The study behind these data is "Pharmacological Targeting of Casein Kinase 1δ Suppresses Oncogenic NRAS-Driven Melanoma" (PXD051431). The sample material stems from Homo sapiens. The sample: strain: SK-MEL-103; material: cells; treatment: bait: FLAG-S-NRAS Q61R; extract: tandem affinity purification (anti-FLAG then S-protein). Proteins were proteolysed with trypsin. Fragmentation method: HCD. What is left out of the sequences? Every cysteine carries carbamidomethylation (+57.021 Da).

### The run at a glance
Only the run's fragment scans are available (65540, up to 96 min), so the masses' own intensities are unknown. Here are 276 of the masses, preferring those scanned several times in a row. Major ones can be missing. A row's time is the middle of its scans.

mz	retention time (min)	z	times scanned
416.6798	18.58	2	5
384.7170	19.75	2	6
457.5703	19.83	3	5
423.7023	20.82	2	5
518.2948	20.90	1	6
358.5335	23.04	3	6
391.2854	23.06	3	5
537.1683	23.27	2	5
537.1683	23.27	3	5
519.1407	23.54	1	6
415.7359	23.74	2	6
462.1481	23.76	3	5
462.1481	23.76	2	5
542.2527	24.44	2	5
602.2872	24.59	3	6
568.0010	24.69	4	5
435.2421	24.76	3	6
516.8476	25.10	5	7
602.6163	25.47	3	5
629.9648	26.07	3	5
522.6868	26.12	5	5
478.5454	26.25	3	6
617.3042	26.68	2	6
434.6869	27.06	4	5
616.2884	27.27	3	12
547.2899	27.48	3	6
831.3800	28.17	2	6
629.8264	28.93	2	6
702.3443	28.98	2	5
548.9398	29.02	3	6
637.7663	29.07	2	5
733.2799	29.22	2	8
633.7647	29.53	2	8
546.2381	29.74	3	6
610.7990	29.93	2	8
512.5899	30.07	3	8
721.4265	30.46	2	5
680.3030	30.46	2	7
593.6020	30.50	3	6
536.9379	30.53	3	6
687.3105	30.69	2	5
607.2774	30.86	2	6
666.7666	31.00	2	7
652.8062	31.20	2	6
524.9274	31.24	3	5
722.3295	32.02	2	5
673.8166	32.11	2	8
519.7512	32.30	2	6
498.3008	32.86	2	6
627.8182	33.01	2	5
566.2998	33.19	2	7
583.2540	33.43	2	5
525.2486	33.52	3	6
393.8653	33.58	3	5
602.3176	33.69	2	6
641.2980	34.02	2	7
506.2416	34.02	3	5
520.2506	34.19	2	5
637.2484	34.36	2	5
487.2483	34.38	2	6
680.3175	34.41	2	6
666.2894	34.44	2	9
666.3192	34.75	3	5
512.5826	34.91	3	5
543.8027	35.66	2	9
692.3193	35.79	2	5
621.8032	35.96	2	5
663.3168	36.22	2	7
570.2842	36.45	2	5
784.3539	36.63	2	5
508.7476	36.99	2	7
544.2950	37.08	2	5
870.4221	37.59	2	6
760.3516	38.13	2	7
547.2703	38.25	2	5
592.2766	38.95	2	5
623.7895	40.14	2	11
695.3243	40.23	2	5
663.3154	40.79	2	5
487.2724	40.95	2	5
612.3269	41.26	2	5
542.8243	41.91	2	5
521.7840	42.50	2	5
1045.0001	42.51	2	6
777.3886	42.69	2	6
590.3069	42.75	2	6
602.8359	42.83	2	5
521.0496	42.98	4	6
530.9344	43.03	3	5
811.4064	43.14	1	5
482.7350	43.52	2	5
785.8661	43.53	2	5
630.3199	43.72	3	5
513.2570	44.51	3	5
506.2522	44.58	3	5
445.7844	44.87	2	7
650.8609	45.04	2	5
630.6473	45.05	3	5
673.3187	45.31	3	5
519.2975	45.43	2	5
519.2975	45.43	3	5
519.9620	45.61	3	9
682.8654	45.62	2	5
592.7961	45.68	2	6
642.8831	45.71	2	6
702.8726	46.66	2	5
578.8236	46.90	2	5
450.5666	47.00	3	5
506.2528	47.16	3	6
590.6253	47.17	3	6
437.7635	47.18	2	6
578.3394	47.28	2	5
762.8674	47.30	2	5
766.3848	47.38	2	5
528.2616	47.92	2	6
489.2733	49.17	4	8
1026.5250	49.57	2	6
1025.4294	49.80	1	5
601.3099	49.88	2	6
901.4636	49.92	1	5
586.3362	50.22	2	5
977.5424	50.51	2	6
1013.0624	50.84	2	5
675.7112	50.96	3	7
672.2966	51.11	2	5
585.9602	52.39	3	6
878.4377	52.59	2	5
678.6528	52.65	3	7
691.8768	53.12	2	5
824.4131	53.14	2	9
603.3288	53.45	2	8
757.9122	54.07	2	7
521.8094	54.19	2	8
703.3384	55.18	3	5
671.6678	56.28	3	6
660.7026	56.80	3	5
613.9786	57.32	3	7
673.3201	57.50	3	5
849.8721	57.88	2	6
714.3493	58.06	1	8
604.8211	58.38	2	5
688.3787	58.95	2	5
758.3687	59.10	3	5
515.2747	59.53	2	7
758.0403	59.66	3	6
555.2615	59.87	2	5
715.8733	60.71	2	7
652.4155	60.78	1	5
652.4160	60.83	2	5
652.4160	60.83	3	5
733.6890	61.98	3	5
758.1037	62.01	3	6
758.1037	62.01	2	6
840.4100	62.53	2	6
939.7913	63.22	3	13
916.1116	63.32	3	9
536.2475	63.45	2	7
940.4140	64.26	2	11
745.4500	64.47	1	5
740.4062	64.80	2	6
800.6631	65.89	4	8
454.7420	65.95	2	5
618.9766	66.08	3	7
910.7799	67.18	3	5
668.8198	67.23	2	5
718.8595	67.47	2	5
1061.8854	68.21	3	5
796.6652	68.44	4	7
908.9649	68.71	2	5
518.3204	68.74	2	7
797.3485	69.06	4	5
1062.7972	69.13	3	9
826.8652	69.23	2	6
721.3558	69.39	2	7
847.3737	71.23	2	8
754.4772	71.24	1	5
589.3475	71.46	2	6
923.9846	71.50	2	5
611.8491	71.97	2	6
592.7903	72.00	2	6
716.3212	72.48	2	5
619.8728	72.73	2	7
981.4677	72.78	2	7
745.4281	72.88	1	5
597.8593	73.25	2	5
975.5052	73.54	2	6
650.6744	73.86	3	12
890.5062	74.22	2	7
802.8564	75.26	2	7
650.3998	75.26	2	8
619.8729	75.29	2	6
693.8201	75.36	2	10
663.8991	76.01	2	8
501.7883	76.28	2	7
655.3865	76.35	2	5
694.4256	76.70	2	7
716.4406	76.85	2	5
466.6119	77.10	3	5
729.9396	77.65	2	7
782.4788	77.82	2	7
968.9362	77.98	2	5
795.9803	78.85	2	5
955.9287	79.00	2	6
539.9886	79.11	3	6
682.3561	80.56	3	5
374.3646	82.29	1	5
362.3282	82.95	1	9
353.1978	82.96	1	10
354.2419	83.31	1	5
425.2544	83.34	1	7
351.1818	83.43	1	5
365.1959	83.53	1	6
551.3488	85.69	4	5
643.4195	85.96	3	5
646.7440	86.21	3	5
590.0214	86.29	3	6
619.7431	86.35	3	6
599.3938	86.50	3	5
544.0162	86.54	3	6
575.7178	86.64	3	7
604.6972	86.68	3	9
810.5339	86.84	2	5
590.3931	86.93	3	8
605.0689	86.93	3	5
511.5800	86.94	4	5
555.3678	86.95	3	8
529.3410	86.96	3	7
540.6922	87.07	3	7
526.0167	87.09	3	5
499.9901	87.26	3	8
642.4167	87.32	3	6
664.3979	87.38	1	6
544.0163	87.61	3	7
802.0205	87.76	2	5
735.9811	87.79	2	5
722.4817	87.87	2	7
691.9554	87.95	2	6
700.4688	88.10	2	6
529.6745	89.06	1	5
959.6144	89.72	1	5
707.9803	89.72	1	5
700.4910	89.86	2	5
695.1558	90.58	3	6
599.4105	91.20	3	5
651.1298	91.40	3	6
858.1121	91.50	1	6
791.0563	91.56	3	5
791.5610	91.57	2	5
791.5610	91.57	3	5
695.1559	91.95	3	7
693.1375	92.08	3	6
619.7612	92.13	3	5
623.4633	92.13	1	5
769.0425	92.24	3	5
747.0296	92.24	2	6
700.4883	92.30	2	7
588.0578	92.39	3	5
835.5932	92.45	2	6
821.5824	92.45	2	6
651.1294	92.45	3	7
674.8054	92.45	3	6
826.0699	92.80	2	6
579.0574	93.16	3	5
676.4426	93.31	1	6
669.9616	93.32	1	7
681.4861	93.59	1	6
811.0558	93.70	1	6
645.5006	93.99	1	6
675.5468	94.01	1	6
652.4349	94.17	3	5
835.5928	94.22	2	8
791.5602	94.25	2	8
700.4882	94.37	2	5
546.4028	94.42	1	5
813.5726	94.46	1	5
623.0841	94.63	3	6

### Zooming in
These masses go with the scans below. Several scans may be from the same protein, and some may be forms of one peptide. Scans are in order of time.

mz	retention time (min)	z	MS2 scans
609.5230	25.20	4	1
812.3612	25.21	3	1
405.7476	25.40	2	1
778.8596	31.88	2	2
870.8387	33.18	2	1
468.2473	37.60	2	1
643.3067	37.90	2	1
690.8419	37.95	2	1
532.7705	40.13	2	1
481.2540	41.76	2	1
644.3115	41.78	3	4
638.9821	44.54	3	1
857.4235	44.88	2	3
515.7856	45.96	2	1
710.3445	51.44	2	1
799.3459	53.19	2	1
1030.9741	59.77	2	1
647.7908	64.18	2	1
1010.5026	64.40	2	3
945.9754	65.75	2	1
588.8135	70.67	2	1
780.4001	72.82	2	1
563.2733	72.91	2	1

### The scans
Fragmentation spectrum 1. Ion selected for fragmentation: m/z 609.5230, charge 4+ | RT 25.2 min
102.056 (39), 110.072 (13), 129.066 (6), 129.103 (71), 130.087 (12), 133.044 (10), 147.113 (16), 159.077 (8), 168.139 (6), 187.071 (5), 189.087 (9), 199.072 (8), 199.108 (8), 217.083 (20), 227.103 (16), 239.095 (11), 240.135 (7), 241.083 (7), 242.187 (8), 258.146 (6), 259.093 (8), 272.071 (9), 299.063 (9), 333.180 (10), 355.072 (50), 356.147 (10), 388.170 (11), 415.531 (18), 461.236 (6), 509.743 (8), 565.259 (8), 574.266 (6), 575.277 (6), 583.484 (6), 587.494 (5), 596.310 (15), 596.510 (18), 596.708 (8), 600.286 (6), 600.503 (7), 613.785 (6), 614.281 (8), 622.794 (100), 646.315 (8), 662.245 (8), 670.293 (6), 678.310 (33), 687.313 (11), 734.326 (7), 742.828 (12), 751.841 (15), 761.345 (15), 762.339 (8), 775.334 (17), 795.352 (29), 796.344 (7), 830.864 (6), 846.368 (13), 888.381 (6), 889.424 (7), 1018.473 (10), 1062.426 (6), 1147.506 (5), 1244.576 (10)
Possible sequences:
1) LKECEDASEEPEEKDANQGEK (0.99)
From: Large neutral amino acids transporter small subunit 4 (SLC43A2, Q8N370)
Peak annotations: y1 (147.113), y3 (333.180), y4 (461.236), y5 (575.277), y6 (646.315), y7 (761.345), y9 (1018.473), y9^2 (509.743), y10^2 (574.266), y11 (1244.576), y11^2 (622.794), y11^3 (415.531), y12^2 (687.313), y13^2 (751.841), y14^2 (795.352), y15^2 (830.864), y16^2 (888.381), b2 (242.187), b6 (775.334), b6^2 (388.170), b7 (846.368), y1-H2O (129.103), y1-NH3 (130.087), y2-H2O (258.146), y10-H2O^2 (565.259), y11-H2O^2 (613.785), y11-NH3^2 (614.281), y12-H2O^2 (678.310), y13-H2O^2 (742.828), AS internal (159.077), DA internal (187.071), SE-CO internal (189.087), SE-H2O internal (199.072), EP-CO internal (199.108), SE internal (217.083), EP internal (227.103), EE-H2O internal (241.083), EE internal (259.093), EEP internal (356.147), imm(E) (102.056), imm(C(cam)) (133.044)

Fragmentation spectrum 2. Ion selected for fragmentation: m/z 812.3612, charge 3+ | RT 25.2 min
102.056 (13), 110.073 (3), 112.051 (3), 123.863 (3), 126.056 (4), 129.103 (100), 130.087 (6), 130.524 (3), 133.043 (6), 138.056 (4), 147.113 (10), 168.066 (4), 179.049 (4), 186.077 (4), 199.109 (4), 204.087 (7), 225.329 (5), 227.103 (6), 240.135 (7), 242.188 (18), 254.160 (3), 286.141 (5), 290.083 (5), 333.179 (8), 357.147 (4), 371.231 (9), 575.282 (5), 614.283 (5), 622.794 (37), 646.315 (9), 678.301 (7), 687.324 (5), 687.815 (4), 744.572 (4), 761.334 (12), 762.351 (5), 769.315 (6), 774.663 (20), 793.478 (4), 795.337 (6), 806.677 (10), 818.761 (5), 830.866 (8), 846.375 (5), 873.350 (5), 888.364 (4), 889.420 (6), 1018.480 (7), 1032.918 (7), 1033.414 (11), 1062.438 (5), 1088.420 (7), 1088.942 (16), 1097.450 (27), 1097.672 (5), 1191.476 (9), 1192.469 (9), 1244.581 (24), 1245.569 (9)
Same neutral mass as scan 1, at another charge and at about the same time. The peaks in common include that scan's y7, y9, y11, y11^2, y12^2, y14^2, y15^2 and y16^2.
Possible sequences:
1) LKECEDASEEPEEKDANQGEK (0.99)
From: Large neutral amino acids transporter small subunit 4 (SLC43A2, Q8N370)
Peak annotations: y1 (147.113), y3 (333.179), y5 (575.282), y6 (646.315), y7 (761.334), y8 (889.420), y9 (1018.480), y11 (1244.581), y11^2 (622.794), y12^2 (687.324), y14^2 (795.337), y15^2 (830.866), y16^2 (888.364), y18^2 (1032.918), y19^2 (1097.450), y20^3 (774.663), b2 (242.188), b3 (371.231), b7 (846.375), b9 (1062.438), b10 (1191.476), y1-H2O (129.103), y1-NH3 (130.087), y11-NH3^2 (614.283), y12-H2O^2 (678.301), y19-H2O^2 (1088.420), y19-NH3^2 (1088.942), parent-NH3^3 (806.677), EP-CO internal (199.109), EP internal (227.103), EC internal (290.083), imm(E) (102.056), imm(C(cam)) (133.043), y18^2+i (1033.414)

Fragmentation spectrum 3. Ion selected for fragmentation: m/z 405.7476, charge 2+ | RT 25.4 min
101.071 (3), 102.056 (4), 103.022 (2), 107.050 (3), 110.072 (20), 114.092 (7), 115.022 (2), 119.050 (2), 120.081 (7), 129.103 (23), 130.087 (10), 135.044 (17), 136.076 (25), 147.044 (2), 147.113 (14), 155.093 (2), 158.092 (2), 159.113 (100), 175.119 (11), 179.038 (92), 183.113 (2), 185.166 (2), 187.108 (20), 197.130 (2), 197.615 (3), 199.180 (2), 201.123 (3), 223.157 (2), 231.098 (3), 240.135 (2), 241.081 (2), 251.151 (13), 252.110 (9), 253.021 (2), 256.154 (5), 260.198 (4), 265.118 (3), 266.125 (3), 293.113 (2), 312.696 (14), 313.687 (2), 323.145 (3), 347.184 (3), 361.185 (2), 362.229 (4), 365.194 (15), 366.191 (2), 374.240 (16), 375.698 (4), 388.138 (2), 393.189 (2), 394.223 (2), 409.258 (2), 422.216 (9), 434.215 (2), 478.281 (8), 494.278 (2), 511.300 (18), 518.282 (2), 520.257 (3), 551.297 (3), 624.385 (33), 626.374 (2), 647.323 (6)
Possible sequences:
1) SVLHNLK (0.99)
From: Myosin-9 (MYH9, P35579) (or a close relative)
Peak annotations: y1 (147.113), y2 (260.198), y3 (374.240), y4 (511.300), y4^2 (256.154), y5 (624.385), y5^2 (312.696), y6^2 (362.229), b2 (187.108), b5 (551.297), y1-H2O (129.103), y1-NH3 (130.087), y4-NH3 (494.278), a2 (159.113), LH-CO internal (223.157), LH internal (251.151), HN internal (252.110), LHN internal (365.194), LHNL internal (478.281), imm(H) (110.072)

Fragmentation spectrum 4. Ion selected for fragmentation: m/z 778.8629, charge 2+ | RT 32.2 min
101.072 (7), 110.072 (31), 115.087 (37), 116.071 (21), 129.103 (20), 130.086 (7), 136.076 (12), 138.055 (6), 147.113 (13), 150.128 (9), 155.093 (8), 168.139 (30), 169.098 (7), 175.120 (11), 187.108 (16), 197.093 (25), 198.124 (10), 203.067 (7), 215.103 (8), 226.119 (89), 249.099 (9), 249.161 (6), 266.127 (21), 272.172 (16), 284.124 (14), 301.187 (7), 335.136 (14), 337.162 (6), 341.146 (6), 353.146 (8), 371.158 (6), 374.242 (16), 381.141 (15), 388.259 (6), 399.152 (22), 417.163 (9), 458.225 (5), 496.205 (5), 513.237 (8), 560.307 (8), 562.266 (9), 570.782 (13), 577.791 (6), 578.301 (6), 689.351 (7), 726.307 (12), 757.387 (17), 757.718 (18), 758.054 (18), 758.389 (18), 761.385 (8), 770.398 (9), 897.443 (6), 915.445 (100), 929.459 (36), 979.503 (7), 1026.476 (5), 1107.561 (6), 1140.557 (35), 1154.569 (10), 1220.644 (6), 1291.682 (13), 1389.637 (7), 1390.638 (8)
Possible sequences:
1) E[Methyl]ASDPQPEEADGGLK (0.90)
From: F-actin-capping protein subunit alpha-1 (CAPZA1, P52907)
Peak annotations: y1 (147.113), y4 (374.242), y6 (560.307), y7 (689.351), y9 (915.445), y9^2 (458.225), y11 (1140.557), y11^2 (570.782), b2 (215.103), b4 (417.163), y1-H2O (129.103), y1-NH3 (130.086), y9-H2O (897.443), y10-NH3 (1026.476), y11-NH3^2 (562.266), b2-H2O (197.093), b3-H2O (284.124), b4-H2O (399.152), b5-H2O (496.205), a1 (116.071), a2 (187.108), DPQ internal (341.146), ASDP internal (371.158), imm(Q) (101.072)

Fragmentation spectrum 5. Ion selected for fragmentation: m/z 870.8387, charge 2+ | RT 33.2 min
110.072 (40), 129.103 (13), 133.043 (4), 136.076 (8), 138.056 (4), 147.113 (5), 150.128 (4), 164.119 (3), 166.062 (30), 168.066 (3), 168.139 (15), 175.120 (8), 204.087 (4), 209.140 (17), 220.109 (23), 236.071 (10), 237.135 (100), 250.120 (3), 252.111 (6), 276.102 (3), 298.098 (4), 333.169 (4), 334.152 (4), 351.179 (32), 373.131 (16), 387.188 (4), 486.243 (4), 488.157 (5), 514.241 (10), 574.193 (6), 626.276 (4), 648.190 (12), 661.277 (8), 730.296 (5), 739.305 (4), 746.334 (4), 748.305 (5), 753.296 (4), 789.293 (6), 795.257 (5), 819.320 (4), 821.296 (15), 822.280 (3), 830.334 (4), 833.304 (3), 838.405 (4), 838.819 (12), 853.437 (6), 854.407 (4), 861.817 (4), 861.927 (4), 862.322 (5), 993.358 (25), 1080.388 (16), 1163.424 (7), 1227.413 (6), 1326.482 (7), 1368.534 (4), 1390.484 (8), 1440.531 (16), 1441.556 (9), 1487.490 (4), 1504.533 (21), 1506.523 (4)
Possible sequences:
1) VHNYM[Oxidation]SPTFCDHCG (0.99)
From: Protein kinase C delta type (PRKCD, Q05655)
Peak annotations: y2 (236.071), y3 (373.131), y4 (488.157), y5 (648.190), y6 (795.257), y8 (993.358), y9 (1080.388), y10 (1227.413), y11 (1390.484), y12 (1504.533), y13^2 (821.296), b2 (237.135), b3 (351.179), b4 (514.241), b5 (661.277), b6 (748.305), b11 (1368.534), b12^2 (753.296), b13^2 (833.304), y10-CH4SO (1163.424), y11-CH4SO (1326.482), y12-CH4SO (1440.531), y12-NH3 (1487.490), b3-H2O (333.169), b3-NH3 (334.152), b6-H2O (730.296), a2 (209.140), a4 (486.243), parent-H2O^2 (861.817), parent-NH3^2 (862.322), HN internal (252.111), HC internal (298.098), imm(H) (110.072), imm(C(cam)) (133.043), imm(Y) (136.076)

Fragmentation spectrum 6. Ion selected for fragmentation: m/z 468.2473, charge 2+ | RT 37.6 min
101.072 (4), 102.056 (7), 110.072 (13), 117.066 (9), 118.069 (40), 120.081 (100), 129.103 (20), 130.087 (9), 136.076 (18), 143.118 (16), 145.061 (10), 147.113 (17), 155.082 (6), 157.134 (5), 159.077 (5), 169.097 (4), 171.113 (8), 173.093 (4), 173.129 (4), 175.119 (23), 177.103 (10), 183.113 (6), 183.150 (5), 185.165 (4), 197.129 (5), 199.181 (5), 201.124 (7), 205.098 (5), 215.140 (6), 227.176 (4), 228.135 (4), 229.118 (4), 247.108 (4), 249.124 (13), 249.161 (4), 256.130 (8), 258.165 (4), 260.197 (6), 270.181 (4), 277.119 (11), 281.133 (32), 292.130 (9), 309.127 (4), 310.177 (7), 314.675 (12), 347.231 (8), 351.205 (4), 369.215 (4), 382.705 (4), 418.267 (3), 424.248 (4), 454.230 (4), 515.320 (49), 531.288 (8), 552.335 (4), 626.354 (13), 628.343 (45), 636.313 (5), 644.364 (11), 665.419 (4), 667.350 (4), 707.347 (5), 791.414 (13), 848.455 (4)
Possible sequences:
1) SGFEPASLK (0.99)
From: Myosin-9 (MYH9, P35579)
Peak annotations: y1 (147.113), y2 (260.197), y3 (347.231), y4 (418.267), y5 (515.320), y5^2 (258.165), y6 (644.364), y8 (848.455), b2 (145.061), b3 (292.130), y1-H2O (129.103), y1-NH3 (130.087), y4-NH3^2 (201.124), y5-H2O^2 (249.161), y6-H2O (626.354), a2 (117.066), PAS internal (256.130), PASL internal (369.215), imm(E) (102.056), imm(F) (120.081)

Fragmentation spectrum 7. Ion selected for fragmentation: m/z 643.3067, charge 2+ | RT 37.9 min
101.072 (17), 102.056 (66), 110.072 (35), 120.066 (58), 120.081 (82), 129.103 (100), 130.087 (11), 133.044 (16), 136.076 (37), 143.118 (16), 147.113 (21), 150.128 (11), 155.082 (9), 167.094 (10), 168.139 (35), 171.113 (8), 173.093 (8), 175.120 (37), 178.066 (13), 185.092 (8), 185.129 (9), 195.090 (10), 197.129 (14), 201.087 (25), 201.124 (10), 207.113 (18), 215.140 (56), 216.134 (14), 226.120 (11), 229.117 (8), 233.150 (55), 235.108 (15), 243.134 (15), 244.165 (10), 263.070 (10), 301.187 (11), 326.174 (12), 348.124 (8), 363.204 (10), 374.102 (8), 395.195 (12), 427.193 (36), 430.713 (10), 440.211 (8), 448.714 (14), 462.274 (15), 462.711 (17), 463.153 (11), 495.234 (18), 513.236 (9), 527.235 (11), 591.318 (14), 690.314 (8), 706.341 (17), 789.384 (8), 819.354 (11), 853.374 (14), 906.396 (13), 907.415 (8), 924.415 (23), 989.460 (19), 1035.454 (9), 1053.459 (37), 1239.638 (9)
Possible sequences:
1) FSKVEDM[Oxidation]AELT (0.99)
From: Myosin-9 (MYH9, P35579) (or a close relative)
Peak annotations: y1 (120.066), y2 (233.150), b2 (235.108), b3 (363.204), b4 (462.274), b5 (591.318), b6 (706.341), b7 (853.374), b7^2 (427.193), b8 (924.415), b8^2 (462.711), b9 (1053.459), b9^2 (527.235), y1-H2O (102.056), y2-H2O (215.140), b7-CH4SO (789.384), b8-H2O (906.396), b9-CH4SO (989.460), b9-H2O (1035.454), a2 (207.113), AE-CO internal (173.093), AE internal (201.087), VE-CO internal (201.124), SK internal (216.134), VE internal (229.117), EL internal (243.134), DM[Oxidation] internal (263.070), M[Oxidation]AE internal (348.124), EDM[Oxidation]A internal (463.153), imm(F) (120.081)

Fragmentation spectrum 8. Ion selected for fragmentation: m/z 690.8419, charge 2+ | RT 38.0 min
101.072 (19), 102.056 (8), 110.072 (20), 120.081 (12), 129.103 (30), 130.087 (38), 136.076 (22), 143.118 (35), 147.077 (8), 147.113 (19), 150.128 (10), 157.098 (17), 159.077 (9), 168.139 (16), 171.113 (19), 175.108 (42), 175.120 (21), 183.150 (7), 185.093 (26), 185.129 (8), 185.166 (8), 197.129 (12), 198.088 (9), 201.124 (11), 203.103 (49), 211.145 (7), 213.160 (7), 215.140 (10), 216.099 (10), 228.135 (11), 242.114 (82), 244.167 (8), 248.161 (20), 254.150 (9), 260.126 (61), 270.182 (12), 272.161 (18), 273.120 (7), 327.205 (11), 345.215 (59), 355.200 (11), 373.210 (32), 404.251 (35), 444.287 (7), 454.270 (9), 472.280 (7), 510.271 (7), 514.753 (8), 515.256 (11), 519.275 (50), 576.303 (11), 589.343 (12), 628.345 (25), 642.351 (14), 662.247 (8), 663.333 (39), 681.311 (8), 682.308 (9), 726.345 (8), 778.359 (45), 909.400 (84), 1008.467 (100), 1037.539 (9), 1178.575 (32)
Possible sequences:
1) TGTLVEEAFWID (0.50)
From: Apoptotic chromatin condensation inducer in the nucleus (ACIN1, Q9UKV3), if the peptide is right
Peak annotations: y7 (909.400), y8 (1008.467), b2 (159.077), b3 (260.126), b4 (373.210), b5 (472.280), b3-H2O (242.114), b4-H2O (355.200), b5-H2O (454.270), a4 (345.215), a5 (444.287), GTL-H2O internal (254.150), GTL internal (272.161), imm(E) (102.056), imm(F) (120.081)

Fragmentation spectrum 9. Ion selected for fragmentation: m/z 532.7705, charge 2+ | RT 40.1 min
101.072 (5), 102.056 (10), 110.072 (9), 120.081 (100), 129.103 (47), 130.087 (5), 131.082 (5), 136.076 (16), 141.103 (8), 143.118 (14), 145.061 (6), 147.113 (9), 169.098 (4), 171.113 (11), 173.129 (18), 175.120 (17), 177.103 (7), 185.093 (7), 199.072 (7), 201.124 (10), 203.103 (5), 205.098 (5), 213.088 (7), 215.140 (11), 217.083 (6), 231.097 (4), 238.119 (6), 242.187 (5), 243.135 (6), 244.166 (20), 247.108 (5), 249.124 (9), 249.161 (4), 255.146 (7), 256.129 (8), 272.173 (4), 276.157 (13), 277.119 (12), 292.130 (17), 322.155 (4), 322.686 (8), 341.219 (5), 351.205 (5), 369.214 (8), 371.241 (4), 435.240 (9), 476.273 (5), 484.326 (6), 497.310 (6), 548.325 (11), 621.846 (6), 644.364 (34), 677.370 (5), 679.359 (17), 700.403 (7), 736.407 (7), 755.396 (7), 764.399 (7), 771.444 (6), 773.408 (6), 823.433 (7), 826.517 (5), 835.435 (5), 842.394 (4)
Relative to scan 6, the neutral mass is about 129.05 Da heavier. Recurring here: scan 6's b2 and b3. Shifted by that mass, divided by the ion's charge: that scan's y1 to 276.157 (y2 here), y3 to 476.273 (y4 here), y5 to 644.364 (y6 here), y5^2 to 322.686 (y6^2 here), y6 to 773.408 (y7 here).
Possible sequences:
1) SGFEPASLKE (0.99)
From: Myosin-9 (MYH9, P35579)
Peak annotations: y2 (276.157), y4 (476.273), y6 (644.364), y6^2 (322.686), y7 (773.408), b2 (145.061), b3 (292.130), y7-H2O (755.396), PAS-H2O internal (238.119), PAS internal (256.129), PASL internal (369.214), PASLK internal (497.310), imm(E) (102.056), imm(F) (120.081)

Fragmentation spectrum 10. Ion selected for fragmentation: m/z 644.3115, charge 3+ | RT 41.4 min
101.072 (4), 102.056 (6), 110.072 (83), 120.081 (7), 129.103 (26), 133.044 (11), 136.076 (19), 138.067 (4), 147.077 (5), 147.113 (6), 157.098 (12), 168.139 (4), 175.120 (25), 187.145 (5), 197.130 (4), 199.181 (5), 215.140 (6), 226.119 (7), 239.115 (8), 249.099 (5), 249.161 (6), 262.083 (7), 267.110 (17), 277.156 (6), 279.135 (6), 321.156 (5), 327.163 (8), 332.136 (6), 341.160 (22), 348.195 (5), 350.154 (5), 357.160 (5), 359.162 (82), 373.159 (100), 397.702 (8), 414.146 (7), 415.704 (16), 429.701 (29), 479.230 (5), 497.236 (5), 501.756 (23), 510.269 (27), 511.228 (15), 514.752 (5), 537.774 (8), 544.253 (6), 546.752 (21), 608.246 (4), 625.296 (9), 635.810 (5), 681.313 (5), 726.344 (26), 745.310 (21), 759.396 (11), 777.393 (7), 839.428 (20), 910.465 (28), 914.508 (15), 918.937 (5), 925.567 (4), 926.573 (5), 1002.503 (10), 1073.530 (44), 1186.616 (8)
Possible sequences:
1) HEM[Oxidation]PPHIYAITDTAYR (0.99)
From: Myosin-9 (MYH9, P35579)
Peak annotations: y1 (175.120), y4 (510.269), y5 (625.296), y6 (726.344), y7 (839.428), y8 (910.465), y9 (1073.530), y10 (1186.616), y13^2 (759.396), b2 (267.110), b3 (414.146), b5 (608.246), b6 (745.310), b6^2 (373.159), b7^2 (429.701), b9^2 (546.752), y2-NH3 (321.156), b2-H2O (249.099), b5-CH4SO (544.253), b6-CH4SO (681.313), a2 (239.115), IT-CO internal (187.145), IT-H2O internal (197.130), IT internal (215.140), IY-CO internal (249.161), IY internal (277.156), IYA internal (348.195), imm(E) (102.056), imm(H) (110.072), imm(Y) (136.076)

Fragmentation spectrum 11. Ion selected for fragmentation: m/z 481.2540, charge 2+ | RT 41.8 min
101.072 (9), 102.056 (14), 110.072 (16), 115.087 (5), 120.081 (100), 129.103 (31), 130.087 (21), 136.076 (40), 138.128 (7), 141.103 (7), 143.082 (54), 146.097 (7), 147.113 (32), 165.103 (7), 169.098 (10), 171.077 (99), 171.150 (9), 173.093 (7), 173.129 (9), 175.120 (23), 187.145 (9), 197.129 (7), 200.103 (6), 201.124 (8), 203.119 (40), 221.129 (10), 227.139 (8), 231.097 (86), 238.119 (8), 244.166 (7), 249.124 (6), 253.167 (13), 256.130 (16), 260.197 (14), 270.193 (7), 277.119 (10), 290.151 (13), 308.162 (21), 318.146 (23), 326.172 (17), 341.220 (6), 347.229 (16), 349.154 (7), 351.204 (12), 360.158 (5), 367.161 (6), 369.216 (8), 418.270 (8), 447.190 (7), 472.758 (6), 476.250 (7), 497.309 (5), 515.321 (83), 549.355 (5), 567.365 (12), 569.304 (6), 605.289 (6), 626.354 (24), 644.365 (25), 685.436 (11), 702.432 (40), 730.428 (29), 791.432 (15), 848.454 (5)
Compared with scan 6, this peptide measures about 26.01 Da heavier. The peaks in common include that scan's y1, y2, y3, y4, y5, y6 and y8. Shifted by that mass: that scan's b2 to 171.077, b3 to 318.146.
Possible sequences:
1) [Delta:H(2)C(2)]-SGFEPASLK (0.85)
From: Myosin-9 (MYH9, P35579)
Peak annotations: y1 (147.113), y2 (260.197), y3 (347.229), y4 (418.270), y5 (515.321), y6 (644.365), y7 (791.432), y8 (848.454), b2 (171.077), b3 (318.146), b4 (447.190), y1-H2O (129.103), y1-NH3 (130.087), y4-NH3^2 (201.124), y5-H2O (497.309), y6-H2O (626.354), a2 (143.082), a3 (290.151), PA-CO internal (141.103), PA internal (169.098), PAS-H2O internal (238.119), FE-CO internal (249.124), PAS internal (256.130), FE internal (277.119), PASL internal (369.216), imm(E) (102.056), imm(F) (120.081)

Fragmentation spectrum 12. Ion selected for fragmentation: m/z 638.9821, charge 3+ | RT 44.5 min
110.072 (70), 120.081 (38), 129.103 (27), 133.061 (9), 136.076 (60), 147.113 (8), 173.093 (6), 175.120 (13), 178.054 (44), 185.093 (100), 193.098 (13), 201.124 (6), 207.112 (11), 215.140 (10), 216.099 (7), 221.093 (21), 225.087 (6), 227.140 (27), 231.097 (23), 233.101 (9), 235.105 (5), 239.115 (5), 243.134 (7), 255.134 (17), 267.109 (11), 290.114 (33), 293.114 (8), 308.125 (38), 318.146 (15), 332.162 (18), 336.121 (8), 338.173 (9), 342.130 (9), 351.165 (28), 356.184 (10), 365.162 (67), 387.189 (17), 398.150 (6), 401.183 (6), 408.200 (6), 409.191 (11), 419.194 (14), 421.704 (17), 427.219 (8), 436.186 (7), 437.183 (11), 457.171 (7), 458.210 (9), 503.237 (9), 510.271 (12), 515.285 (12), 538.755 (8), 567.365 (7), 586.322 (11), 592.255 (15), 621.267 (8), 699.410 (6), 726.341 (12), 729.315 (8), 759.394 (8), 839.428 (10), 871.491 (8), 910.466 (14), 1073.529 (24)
Against scan 10, the neutral mass is about 15.99 Da lighter. Recurring here: that scan's b2, y1, y4, y6, y7, y8, y9 and y13^2. Shifted by that mass, divided by the ion's charge: that scan's b3 to 398.150, b5 to 592.255, b6 to 729.315, b6^2 to 365.162, b7^2 to 421.704.
Possible sequences:
1) HEMPPHIYAITDTAYR (0.99)
From: Myosin-9 (MYH9, P35579)
Peak annotations: y1 (175.120), y4 (510.271), y6 (726.341), y7 (839.428), y8 (910.466), y9 (1073.529), y13^2 (759.394), b2 (267.109), b3 (398.150), b5 (592.255), b6 (729.315), b6^2 (365.162), b7^2 (421.704), b8^2 (503.237), b9^2 (538.755), a2 (239.115), imm(H) (110.072), imm(Y) (136.076)

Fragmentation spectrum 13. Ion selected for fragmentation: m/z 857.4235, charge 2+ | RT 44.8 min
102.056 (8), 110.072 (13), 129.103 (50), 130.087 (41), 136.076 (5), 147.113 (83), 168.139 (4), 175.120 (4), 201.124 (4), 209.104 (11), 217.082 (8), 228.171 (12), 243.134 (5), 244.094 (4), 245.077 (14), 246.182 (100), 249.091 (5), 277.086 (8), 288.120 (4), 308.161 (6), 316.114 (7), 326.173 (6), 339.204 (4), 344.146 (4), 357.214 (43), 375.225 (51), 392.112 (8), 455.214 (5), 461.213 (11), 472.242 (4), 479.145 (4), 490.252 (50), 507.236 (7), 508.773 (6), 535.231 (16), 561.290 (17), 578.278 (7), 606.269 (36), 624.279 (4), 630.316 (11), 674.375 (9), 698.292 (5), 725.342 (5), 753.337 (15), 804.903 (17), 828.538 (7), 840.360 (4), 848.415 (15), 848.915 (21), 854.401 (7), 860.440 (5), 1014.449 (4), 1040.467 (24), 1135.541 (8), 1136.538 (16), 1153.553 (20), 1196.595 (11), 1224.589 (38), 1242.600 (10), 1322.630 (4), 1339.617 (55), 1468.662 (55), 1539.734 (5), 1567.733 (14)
Possible sequences: unidentified

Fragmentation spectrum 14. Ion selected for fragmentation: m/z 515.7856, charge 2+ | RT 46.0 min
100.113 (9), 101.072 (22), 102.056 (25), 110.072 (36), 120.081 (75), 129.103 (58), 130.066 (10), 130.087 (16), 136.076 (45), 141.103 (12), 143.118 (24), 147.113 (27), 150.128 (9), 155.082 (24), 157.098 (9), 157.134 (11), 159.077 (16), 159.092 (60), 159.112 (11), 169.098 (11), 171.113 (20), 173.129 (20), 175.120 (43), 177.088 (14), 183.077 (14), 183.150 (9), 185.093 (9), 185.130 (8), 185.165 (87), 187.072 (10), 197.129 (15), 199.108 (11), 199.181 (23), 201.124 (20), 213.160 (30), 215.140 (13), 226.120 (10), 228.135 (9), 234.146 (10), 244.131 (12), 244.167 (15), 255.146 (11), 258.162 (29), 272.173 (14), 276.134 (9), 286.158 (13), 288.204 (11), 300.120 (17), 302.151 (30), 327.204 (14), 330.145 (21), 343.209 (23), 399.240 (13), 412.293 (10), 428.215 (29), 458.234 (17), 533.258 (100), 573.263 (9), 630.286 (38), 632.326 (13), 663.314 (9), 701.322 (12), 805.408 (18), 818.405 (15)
Possible sequences:
1) LVWVPSDKS (0.95)
From: Myosin-9 (MYH9, P35579)
Peak annotations: y2 (234.146), y5 (533.258), y6 (632.326), y7 (818.405), b2 (213.160), b3 (399.240), a2 (185.165), PSD internal (300.120), PSDK internal (428.215), imm(W) (159.092)

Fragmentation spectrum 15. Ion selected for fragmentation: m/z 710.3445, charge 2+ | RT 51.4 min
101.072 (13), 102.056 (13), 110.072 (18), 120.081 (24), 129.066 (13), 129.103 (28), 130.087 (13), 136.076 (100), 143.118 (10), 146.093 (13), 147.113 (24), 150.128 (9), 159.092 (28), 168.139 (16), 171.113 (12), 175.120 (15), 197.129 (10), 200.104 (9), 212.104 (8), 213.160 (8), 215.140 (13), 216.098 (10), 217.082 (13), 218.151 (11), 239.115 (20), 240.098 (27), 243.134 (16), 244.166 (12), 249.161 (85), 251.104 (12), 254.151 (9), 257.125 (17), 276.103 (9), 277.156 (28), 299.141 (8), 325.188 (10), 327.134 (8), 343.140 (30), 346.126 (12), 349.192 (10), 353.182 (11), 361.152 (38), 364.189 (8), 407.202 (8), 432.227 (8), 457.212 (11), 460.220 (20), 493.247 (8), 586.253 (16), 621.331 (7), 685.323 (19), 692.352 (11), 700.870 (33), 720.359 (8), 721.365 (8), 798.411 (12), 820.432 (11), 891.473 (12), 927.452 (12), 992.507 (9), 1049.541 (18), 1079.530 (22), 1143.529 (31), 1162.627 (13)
Possible sequences:
1) IYSEEIVEM[Oxidation]YK (0.99)
From: Myosin-9 (MYH9, P35579)
Peak annotations: y1 (147.113), y3 (457.212), y4 (586.253), y5 (685.323), y6 (798.411), y7 (927.452), y9 (1143.529), b2 (277.156), b3 (364.189), y1-H2O (129.103), y1-NH3 (130.087), y5-CH4SO (621.331), y9-CH4SO (1079.530), a2 (249.161), SEE internal (346.126), imm(E) (102.056), imm(Y) (136.076)

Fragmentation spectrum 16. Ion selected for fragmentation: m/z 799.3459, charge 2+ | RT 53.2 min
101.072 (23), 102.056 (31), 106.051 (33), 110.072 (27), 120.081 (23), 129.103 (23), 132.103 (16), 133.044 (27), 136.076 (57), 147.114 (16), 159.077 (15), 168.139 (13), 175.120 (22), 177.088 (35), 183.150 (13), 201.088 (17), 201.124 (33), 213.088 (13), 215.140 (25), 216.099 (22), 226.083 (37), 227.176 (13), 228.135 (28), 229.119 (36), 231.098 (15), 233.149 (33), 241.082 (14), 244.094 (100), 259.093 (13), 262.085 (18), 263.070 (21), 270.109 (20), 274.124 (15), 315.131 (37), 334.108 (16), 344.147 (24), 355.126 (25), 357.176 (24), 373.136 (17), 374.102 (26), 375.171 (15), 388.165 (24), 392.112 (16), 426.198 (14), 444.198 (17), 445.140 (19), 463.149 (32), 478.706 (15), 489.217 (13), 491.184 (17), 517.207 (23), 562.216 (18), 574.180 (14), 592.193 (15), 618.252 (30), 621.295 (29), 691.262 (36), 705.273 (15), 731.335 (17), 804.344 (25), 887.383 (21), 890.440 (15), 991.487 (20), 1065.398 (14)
Possible sequences:
1) VEDM[Oxidation]AELTCLNEAS (0.99)
From: Myosin-9 (MYH9, P35579) (or a close relative)
Peak annotations: y1 (106.051), y2 (177.088), b2 (229.119), b3 (344.147), b4 (491.184), b5 (562.216), b6 (691.262), b7 (804.344), y2-H2O (159.077), b8-H2O (887.383), a2 (201.124), imm(E) (102.056), imm(C(cam)) (133.044)

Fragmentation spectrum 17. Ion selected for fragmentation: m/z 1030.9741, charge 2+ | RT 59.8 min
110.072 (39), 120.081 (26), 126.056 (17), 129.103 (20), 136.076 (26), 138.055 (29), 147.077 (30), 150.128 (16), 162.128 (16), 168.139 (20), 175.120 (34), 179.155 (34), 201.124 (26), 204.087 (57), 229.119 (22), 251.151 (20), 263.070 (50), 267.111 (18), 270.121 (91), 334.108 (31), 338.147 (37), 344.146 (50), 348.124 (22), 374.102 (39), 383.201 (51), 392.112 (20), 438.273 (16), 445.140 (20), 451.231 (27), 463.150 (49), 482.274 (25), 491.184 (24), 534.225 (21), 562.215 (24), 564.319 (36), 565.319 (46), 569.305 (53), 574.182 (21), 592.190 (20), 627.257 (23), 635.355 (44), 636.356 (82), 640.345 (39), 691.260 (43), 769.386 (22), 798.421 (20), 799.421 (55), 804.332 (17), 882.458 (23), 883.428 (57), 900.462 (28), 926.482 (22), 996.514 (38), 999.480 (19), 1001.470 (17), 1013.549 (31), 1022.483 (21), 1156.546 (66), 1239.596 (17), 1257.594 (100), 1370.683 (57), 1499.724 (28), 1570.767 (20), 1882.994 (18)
Relative to scan 16, the neutral mass is about 463.26 Da heavier. The peaks in common include scan 16's b2, b3, b4, b5 and b6. Moved by the same mass: that scan's y1 to 569.305 (y5 here), y2 to 640.345 (y6 here).
Possible sequences:
1) VEDM[Oxidation]AELTCLNEASVLHN (0.99)
From: Myosin-9 (MYH9, P35579) (or a close relative)
Peak annotations: y2 (270.121), y3 (383.201), y4 (482.274), y5 (569.305), y6 (640.345), y7 (769.386), y8 (883.428), y9 (996.514), y10 (1156.546), y11 (1257.594), y12 (1370.683), y13 (1499.724), y14 (1570.767), b2 (229.119), b3 (344.146), b4 (491.184), b5 (562.215), b6 (691.260), y11-H2O (1239.596), a2 (201.124), a5 (534.225), LH internal (251.151), DM[Oxidation] internal (263.070), DM[Oxidation]A internal (334.108), M[Oxidation]AE internal (348.124), EDM[Oxidation]-H2O internal (374.102), EDM[Oxidation] internal (392.112), EDM[Oxidation]A internal (463.150), imm(H) (110.072)

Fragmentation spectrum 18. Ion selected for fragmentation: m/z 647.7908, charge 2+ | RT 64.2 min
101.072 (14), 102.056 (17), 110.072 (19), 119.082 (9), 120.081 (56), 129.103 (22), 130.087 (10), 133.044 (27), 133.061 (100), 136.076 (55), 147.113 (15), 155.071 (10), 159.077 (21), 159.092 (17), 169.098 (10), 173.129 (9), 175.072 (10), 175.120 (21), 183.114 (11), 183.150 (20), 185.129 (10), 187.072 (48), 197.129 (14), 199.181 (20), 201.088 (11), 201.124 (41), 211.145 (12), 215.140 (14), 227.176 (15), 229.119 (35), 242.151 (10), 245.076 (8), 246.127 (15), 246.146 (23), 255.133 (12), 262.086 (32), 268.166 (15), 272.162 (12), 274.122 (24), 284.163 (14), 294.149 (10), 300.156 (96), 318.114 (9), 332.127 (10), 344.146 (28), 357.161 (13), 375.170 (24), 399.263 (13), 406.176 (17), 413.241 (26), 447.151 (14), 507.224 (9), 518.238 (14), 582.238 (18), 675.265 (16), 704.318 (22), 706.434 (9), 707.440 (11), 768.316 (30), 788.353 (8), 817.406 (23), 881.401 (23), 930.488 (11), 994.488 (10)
Possible sequences:
1) VEDMAELTCLN (0.99)
From: Myosin-9 (MYH9, P35579) (or a close relative)
Peak annotations: y1 (133.061), y2 (246.146), y3 (406.176), y4 (507.224), b2 (229.119), b3 (344.146), b6 (675.265), b7 (788.353), a2 (201.124), DMA internal (318.114), MAE internal (332.127), LTC-H2O internal (357.161), LTC internal (375.170), imm(E) (102.056), imm(C(cam)) (133.044)

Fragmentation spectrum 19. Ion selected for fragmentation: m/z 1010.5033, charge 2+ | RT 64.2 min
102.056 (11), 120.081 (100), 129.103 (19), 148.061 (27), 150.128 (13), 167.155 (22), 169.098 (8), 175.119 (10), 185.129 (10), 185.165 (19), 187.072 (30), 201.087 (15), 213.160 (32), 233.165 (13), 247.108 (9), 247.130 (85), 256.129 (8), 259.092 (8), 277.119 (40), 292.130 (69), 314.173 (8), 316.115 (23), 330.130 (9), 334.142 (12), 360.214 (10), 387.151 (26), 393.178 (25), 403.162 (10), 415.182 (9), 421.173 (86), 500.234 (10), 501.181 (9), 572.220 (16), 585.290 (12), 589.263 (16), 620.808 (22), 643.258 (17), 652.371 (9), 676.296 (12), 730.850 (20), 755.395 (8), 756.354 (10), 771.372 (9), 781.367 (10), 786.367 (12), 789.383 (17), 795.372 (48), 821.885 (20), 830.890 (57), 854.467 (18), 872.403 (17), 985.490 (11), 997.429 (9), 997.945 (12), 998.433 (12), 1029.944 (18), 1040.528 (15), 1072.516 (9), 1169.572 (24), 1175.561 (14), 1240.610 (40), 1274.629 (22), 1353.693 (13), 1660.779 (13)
Possible sequences:
1) SGFEPASLKEEVGEEAIVE (0.99)
From: Myosin-9 (MYH9, P35579)
Peak annotations: y1 (148.061), y2 (247.130), y3 (360.214), b3 (292.130), b4 (421.173), b6 (589.263), b7 (676.296), b8 (789.383), b11 (1175.561), b12 (1274.629), b14^2 (730.850), b15^2 (795.372), b16 (1660.779), b16^2 (830.890), b4-H2O (403.162), b8-H2O (771.372), b15-H2O^2 (786.367), b16-H2O^2 (821.885), a4 (393.178), PA internal (169.098), AI internal (185.129), IV-CO internal (185.165), GE internal (187.072), EA internal (201.087), IV internal (213.160), PAS internal (256.129), EE internal (259.092), FE internal (277.119), EAI internal (314.173), GEE internal (316.115), EEA internal (330.130), GFE internal (334.142), GEEA internal (387.151), EEVG internal (415.182), imm(E) (102.056), imm(F) (120.081)

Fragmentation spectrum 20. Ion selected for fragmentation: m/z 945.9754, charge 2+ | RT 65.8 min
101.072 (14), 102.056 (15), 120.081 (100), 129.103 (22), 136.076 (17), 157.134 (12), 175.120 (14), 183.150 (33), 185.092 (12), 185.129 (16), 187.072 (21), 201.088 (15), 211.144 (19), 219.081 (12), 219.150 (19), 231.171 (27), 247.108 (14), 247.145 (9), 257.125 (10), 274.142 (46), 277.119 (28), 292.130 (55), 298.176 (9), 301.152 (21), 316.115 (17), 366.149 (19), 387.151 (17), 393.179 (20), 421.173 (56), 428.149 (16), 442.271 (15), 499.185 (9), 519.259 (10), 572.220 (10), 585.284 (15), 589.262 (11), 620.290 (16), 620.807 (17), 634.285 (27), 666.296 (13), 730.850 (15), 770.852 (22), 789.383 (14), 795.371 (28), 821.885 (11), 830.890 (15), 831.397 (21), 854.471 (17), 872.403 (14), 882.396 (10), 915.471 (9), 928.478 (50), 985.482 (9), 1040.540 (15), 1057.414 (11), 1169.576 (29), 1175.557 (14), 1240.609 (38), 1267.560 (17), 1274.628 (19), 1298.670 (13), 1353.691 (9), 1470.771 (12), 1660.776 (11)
Compared with scan 19, this peptide measures about 129.06 Da lighter. Shared peaks include scan 19's b6, b8, b11, b12, b14^2, b15^2, b16 and b16^2.
Possible sequences:
1) SGFEPASLKEEVGEEAIV (0.99)
From: Myosin-9 (MYH9, P35579)
Peak annotations: y2 (231.171), y14 (1470.771), b3 (292.130), b4 (421.173), b6 (589.262), b8 (789.383), b11 (1175.557), b12 (1274.628), b14^2 (730.850), b15^2 (795.371), b16 (1660.776), b16^2 (830.890), b16-H2O^2 (821.885), a4 (393.179), GEE internal (316.115), GEEA internal (387.151), imm(E) (102.056), imm(F) (120.081), b16^2+i (831.397)

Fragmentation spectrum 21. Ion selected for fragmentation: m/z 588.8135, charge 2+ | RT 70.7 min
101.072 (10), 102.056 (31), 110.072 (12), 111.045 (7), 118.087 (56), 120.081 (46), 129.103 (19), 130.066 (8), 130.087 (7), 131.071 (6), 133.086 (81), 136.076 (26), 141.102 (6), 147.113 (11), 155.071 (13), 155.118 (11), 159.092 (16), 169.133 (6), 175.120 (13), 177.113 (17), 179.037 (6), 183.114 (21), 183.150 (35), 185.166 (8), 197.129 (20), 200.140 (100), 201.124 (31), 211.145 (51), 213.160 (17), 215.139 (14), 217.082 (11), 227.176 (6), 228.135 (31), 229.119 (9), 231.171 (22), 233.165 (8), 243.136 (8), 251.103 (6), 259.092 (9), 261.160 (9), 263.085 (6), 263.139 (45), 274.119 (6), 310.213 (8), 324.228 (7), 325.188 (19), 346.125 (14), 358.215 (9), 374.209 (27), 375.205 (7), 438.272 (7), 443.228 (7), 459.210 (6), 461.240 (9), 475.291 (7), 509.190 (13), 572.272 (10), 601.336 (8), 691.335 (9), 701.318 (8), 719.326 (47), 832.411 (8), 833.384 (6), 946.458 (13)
Possible sequences:
1) NLPIYSEEIV (0.99)
From: Myosin-9 (MYH9, P35579)
Peak annotations: y1 (118.087), y2 (231.171), b2 (228.135), b3 (325.188), b4 (438.272), b5 (601.336), b8 (946.458), y2-H2O (213.160), a2 (200.140), LPI internal (324.228), SEE internal (346.125), PIY internal (374.209), SEEI internal (459.210), PIYS internal (461.240), YSEE internal (509.190), PIYSEE internal (719.326), imm(E) (102.056), imm(Y) (136.076)

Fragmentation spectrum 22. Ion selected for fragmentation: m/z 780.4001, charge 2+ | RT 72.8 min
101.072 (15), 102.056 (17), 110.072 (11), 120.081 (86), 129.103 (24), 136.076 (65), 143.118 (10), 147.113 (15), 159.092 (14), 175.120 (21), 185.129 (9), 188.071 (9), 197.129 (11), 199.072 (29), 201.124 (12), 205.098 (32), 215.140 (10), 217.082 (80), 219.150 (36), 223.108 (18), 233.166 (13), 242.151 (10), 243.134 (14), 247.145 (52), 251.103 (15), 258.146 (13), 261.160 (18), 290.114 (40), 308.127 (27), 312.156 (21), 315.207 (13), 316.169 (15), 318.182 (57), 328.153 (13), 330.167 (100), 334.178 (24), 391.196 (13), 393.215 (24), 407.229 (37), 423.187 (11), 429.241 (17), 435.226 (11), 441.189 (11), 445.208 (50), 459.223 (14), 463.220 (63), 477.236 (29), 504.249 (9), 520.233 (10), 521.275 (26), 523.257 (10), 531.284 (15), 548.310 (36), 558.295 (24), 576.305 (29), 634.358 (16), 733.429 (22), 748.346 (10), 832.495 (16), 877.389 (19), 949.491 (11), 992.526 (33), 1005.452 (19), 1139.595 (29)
Possible sequences:
1) YSGLFCVVINPYK (0.99)
From: Myosin-9 (MYH9, P35579) (or a close relative)
Peak annotations: y1 (147.113), y3 (407.229), y4 (521.275), y5 (634.358), y6 (733.429), y7 (832.495), y8 (992.526), y9 (1139.595), b2 (251.103), b3 (308.127), y1-H2O (129.103), y4-NH3 (504.249), b3-H2O (290.114), a2 (223.108), SGL internal (258.146), GLF internal (318.182), imm(F) (120.081), imm(Y) (136.076)

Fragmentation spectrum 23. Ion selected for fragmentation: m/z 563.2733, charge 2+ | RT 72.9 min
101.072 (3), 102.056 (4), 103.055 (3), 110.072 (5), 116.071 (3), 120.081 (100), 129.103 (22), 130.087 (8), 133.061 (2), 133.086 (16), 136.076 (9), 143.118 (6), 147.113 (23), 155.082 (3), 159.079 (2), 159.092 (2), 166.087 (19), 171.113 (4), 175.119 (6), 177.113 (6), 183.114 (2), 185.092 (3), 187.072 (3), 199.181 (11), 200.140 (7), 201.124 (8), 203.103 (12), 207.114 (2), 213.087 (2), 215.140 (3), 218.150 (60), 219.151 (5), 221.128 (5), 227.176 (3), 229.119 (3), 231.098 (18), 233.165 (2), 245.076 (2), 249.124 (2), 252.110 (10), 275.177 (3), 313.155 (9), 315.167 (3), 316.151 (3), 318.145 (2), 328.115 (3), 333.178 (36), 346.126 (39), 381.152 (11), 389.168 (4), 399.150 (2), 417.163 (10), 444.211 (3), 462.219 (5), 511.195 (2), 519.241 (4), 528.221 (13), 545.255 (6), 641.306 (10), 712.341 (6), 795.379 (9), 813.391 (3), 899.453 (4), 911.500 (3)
Possible sequences:
1) NHEFIATFF (0.99)
From: Protein kinase C delta type (PRKCD, Q05655)
Peak annotations: y1 (166.087), y2 (313.155), b2 (252.110), b3 (381.152), b4 (528.221), b5 (641.306), b6 (712.341), b7 (813.391), b4-NH3 (511.195), b7-H2O (795.379), imm(E) (102.056), imm(H) (110.072), imm(F) (120.081)

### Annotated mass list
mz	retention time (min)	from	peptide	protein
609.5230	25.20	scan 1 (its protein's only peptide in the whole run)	LKECEDASEEPEEKDANQGEK	SLC43A2 (rests on one peptide)
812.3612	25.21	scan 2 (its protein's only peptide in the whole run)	LKECEDASEEPEEKDANQGEK	SLC43A2 (rests on one peptide)
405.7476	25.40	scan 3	SVLHNLK	MYH9 (or a close relative)
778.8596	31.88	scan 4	E[Methyl]ASDPQPEEADGGLK	CAPZA1
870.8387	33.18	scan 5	VHNYM[Oxidation]SPTFCDHCG	PRKCD
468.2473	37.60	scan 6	SGFEPASLK	MYH9
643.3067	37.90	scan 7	FSKVEDM[Oxidation]AELT	MYH9 (or a close relative)
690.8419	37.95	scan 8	TGTLVEEAFWID (uncertain)	ACIN1, if the peptide is right
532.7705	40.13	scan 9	SGFEPASLKE	MYH9
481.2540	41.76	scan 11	[Delta:H(2)C(2)]-SGFEPASLK	MYH9
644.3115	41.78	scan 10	HEM[Oxidation]PPHIYAITDTAYR	MYH9
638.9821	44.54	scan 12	HEMPPHIYAITDTAYR	MYH9
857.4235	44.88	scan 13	unknown	-
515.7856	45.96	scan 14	LVWVPSDKS	MYH9
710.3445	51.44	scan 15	IYSEEIVEM[Oxidation]YK	MYH9
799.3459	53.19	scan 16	VEDM[Oxidation]AELTCLNEAS	MYH9 (or a close relative)
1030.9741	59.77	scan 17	VEDM[Oxidation]AELTCLNEASVLHN	MYH9 (or a close relative)
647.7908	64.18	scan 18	VEDMAELTCLN	MYH9 (or a close relative)
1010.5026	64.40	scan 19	SGFEPASLKEEVGEEAIVE	MYH9
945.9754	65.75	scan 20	SGFEPASLKEEVGEEAIV	MYH9
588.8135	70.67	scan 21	NLPIYSEEIV	MYH9
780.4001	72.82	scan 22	YSGLFCVVINPYK	MYH9 (or a close relative)
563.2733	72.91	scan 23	NHEFIATFF	PRKCD

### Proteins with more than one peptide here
- Scans 3, 6, 7, 9, 10, 11, 12, 14, 15, 16, 17, 18, 19, 20, 21 and 22: 14 peptides of Myosin-9 (MYH9, P35579). These scans cover residues 31-57, 80-102, 113-139 and 144-159 of its 1960 residues. 6 of the peptides could also come from a close relative.
- Scans 5 and 23: 2 peptides of Protein kinase C delta type (PRKCD, Q05655). These scans cover residues 158-166 and 235-248 of its 676 residues.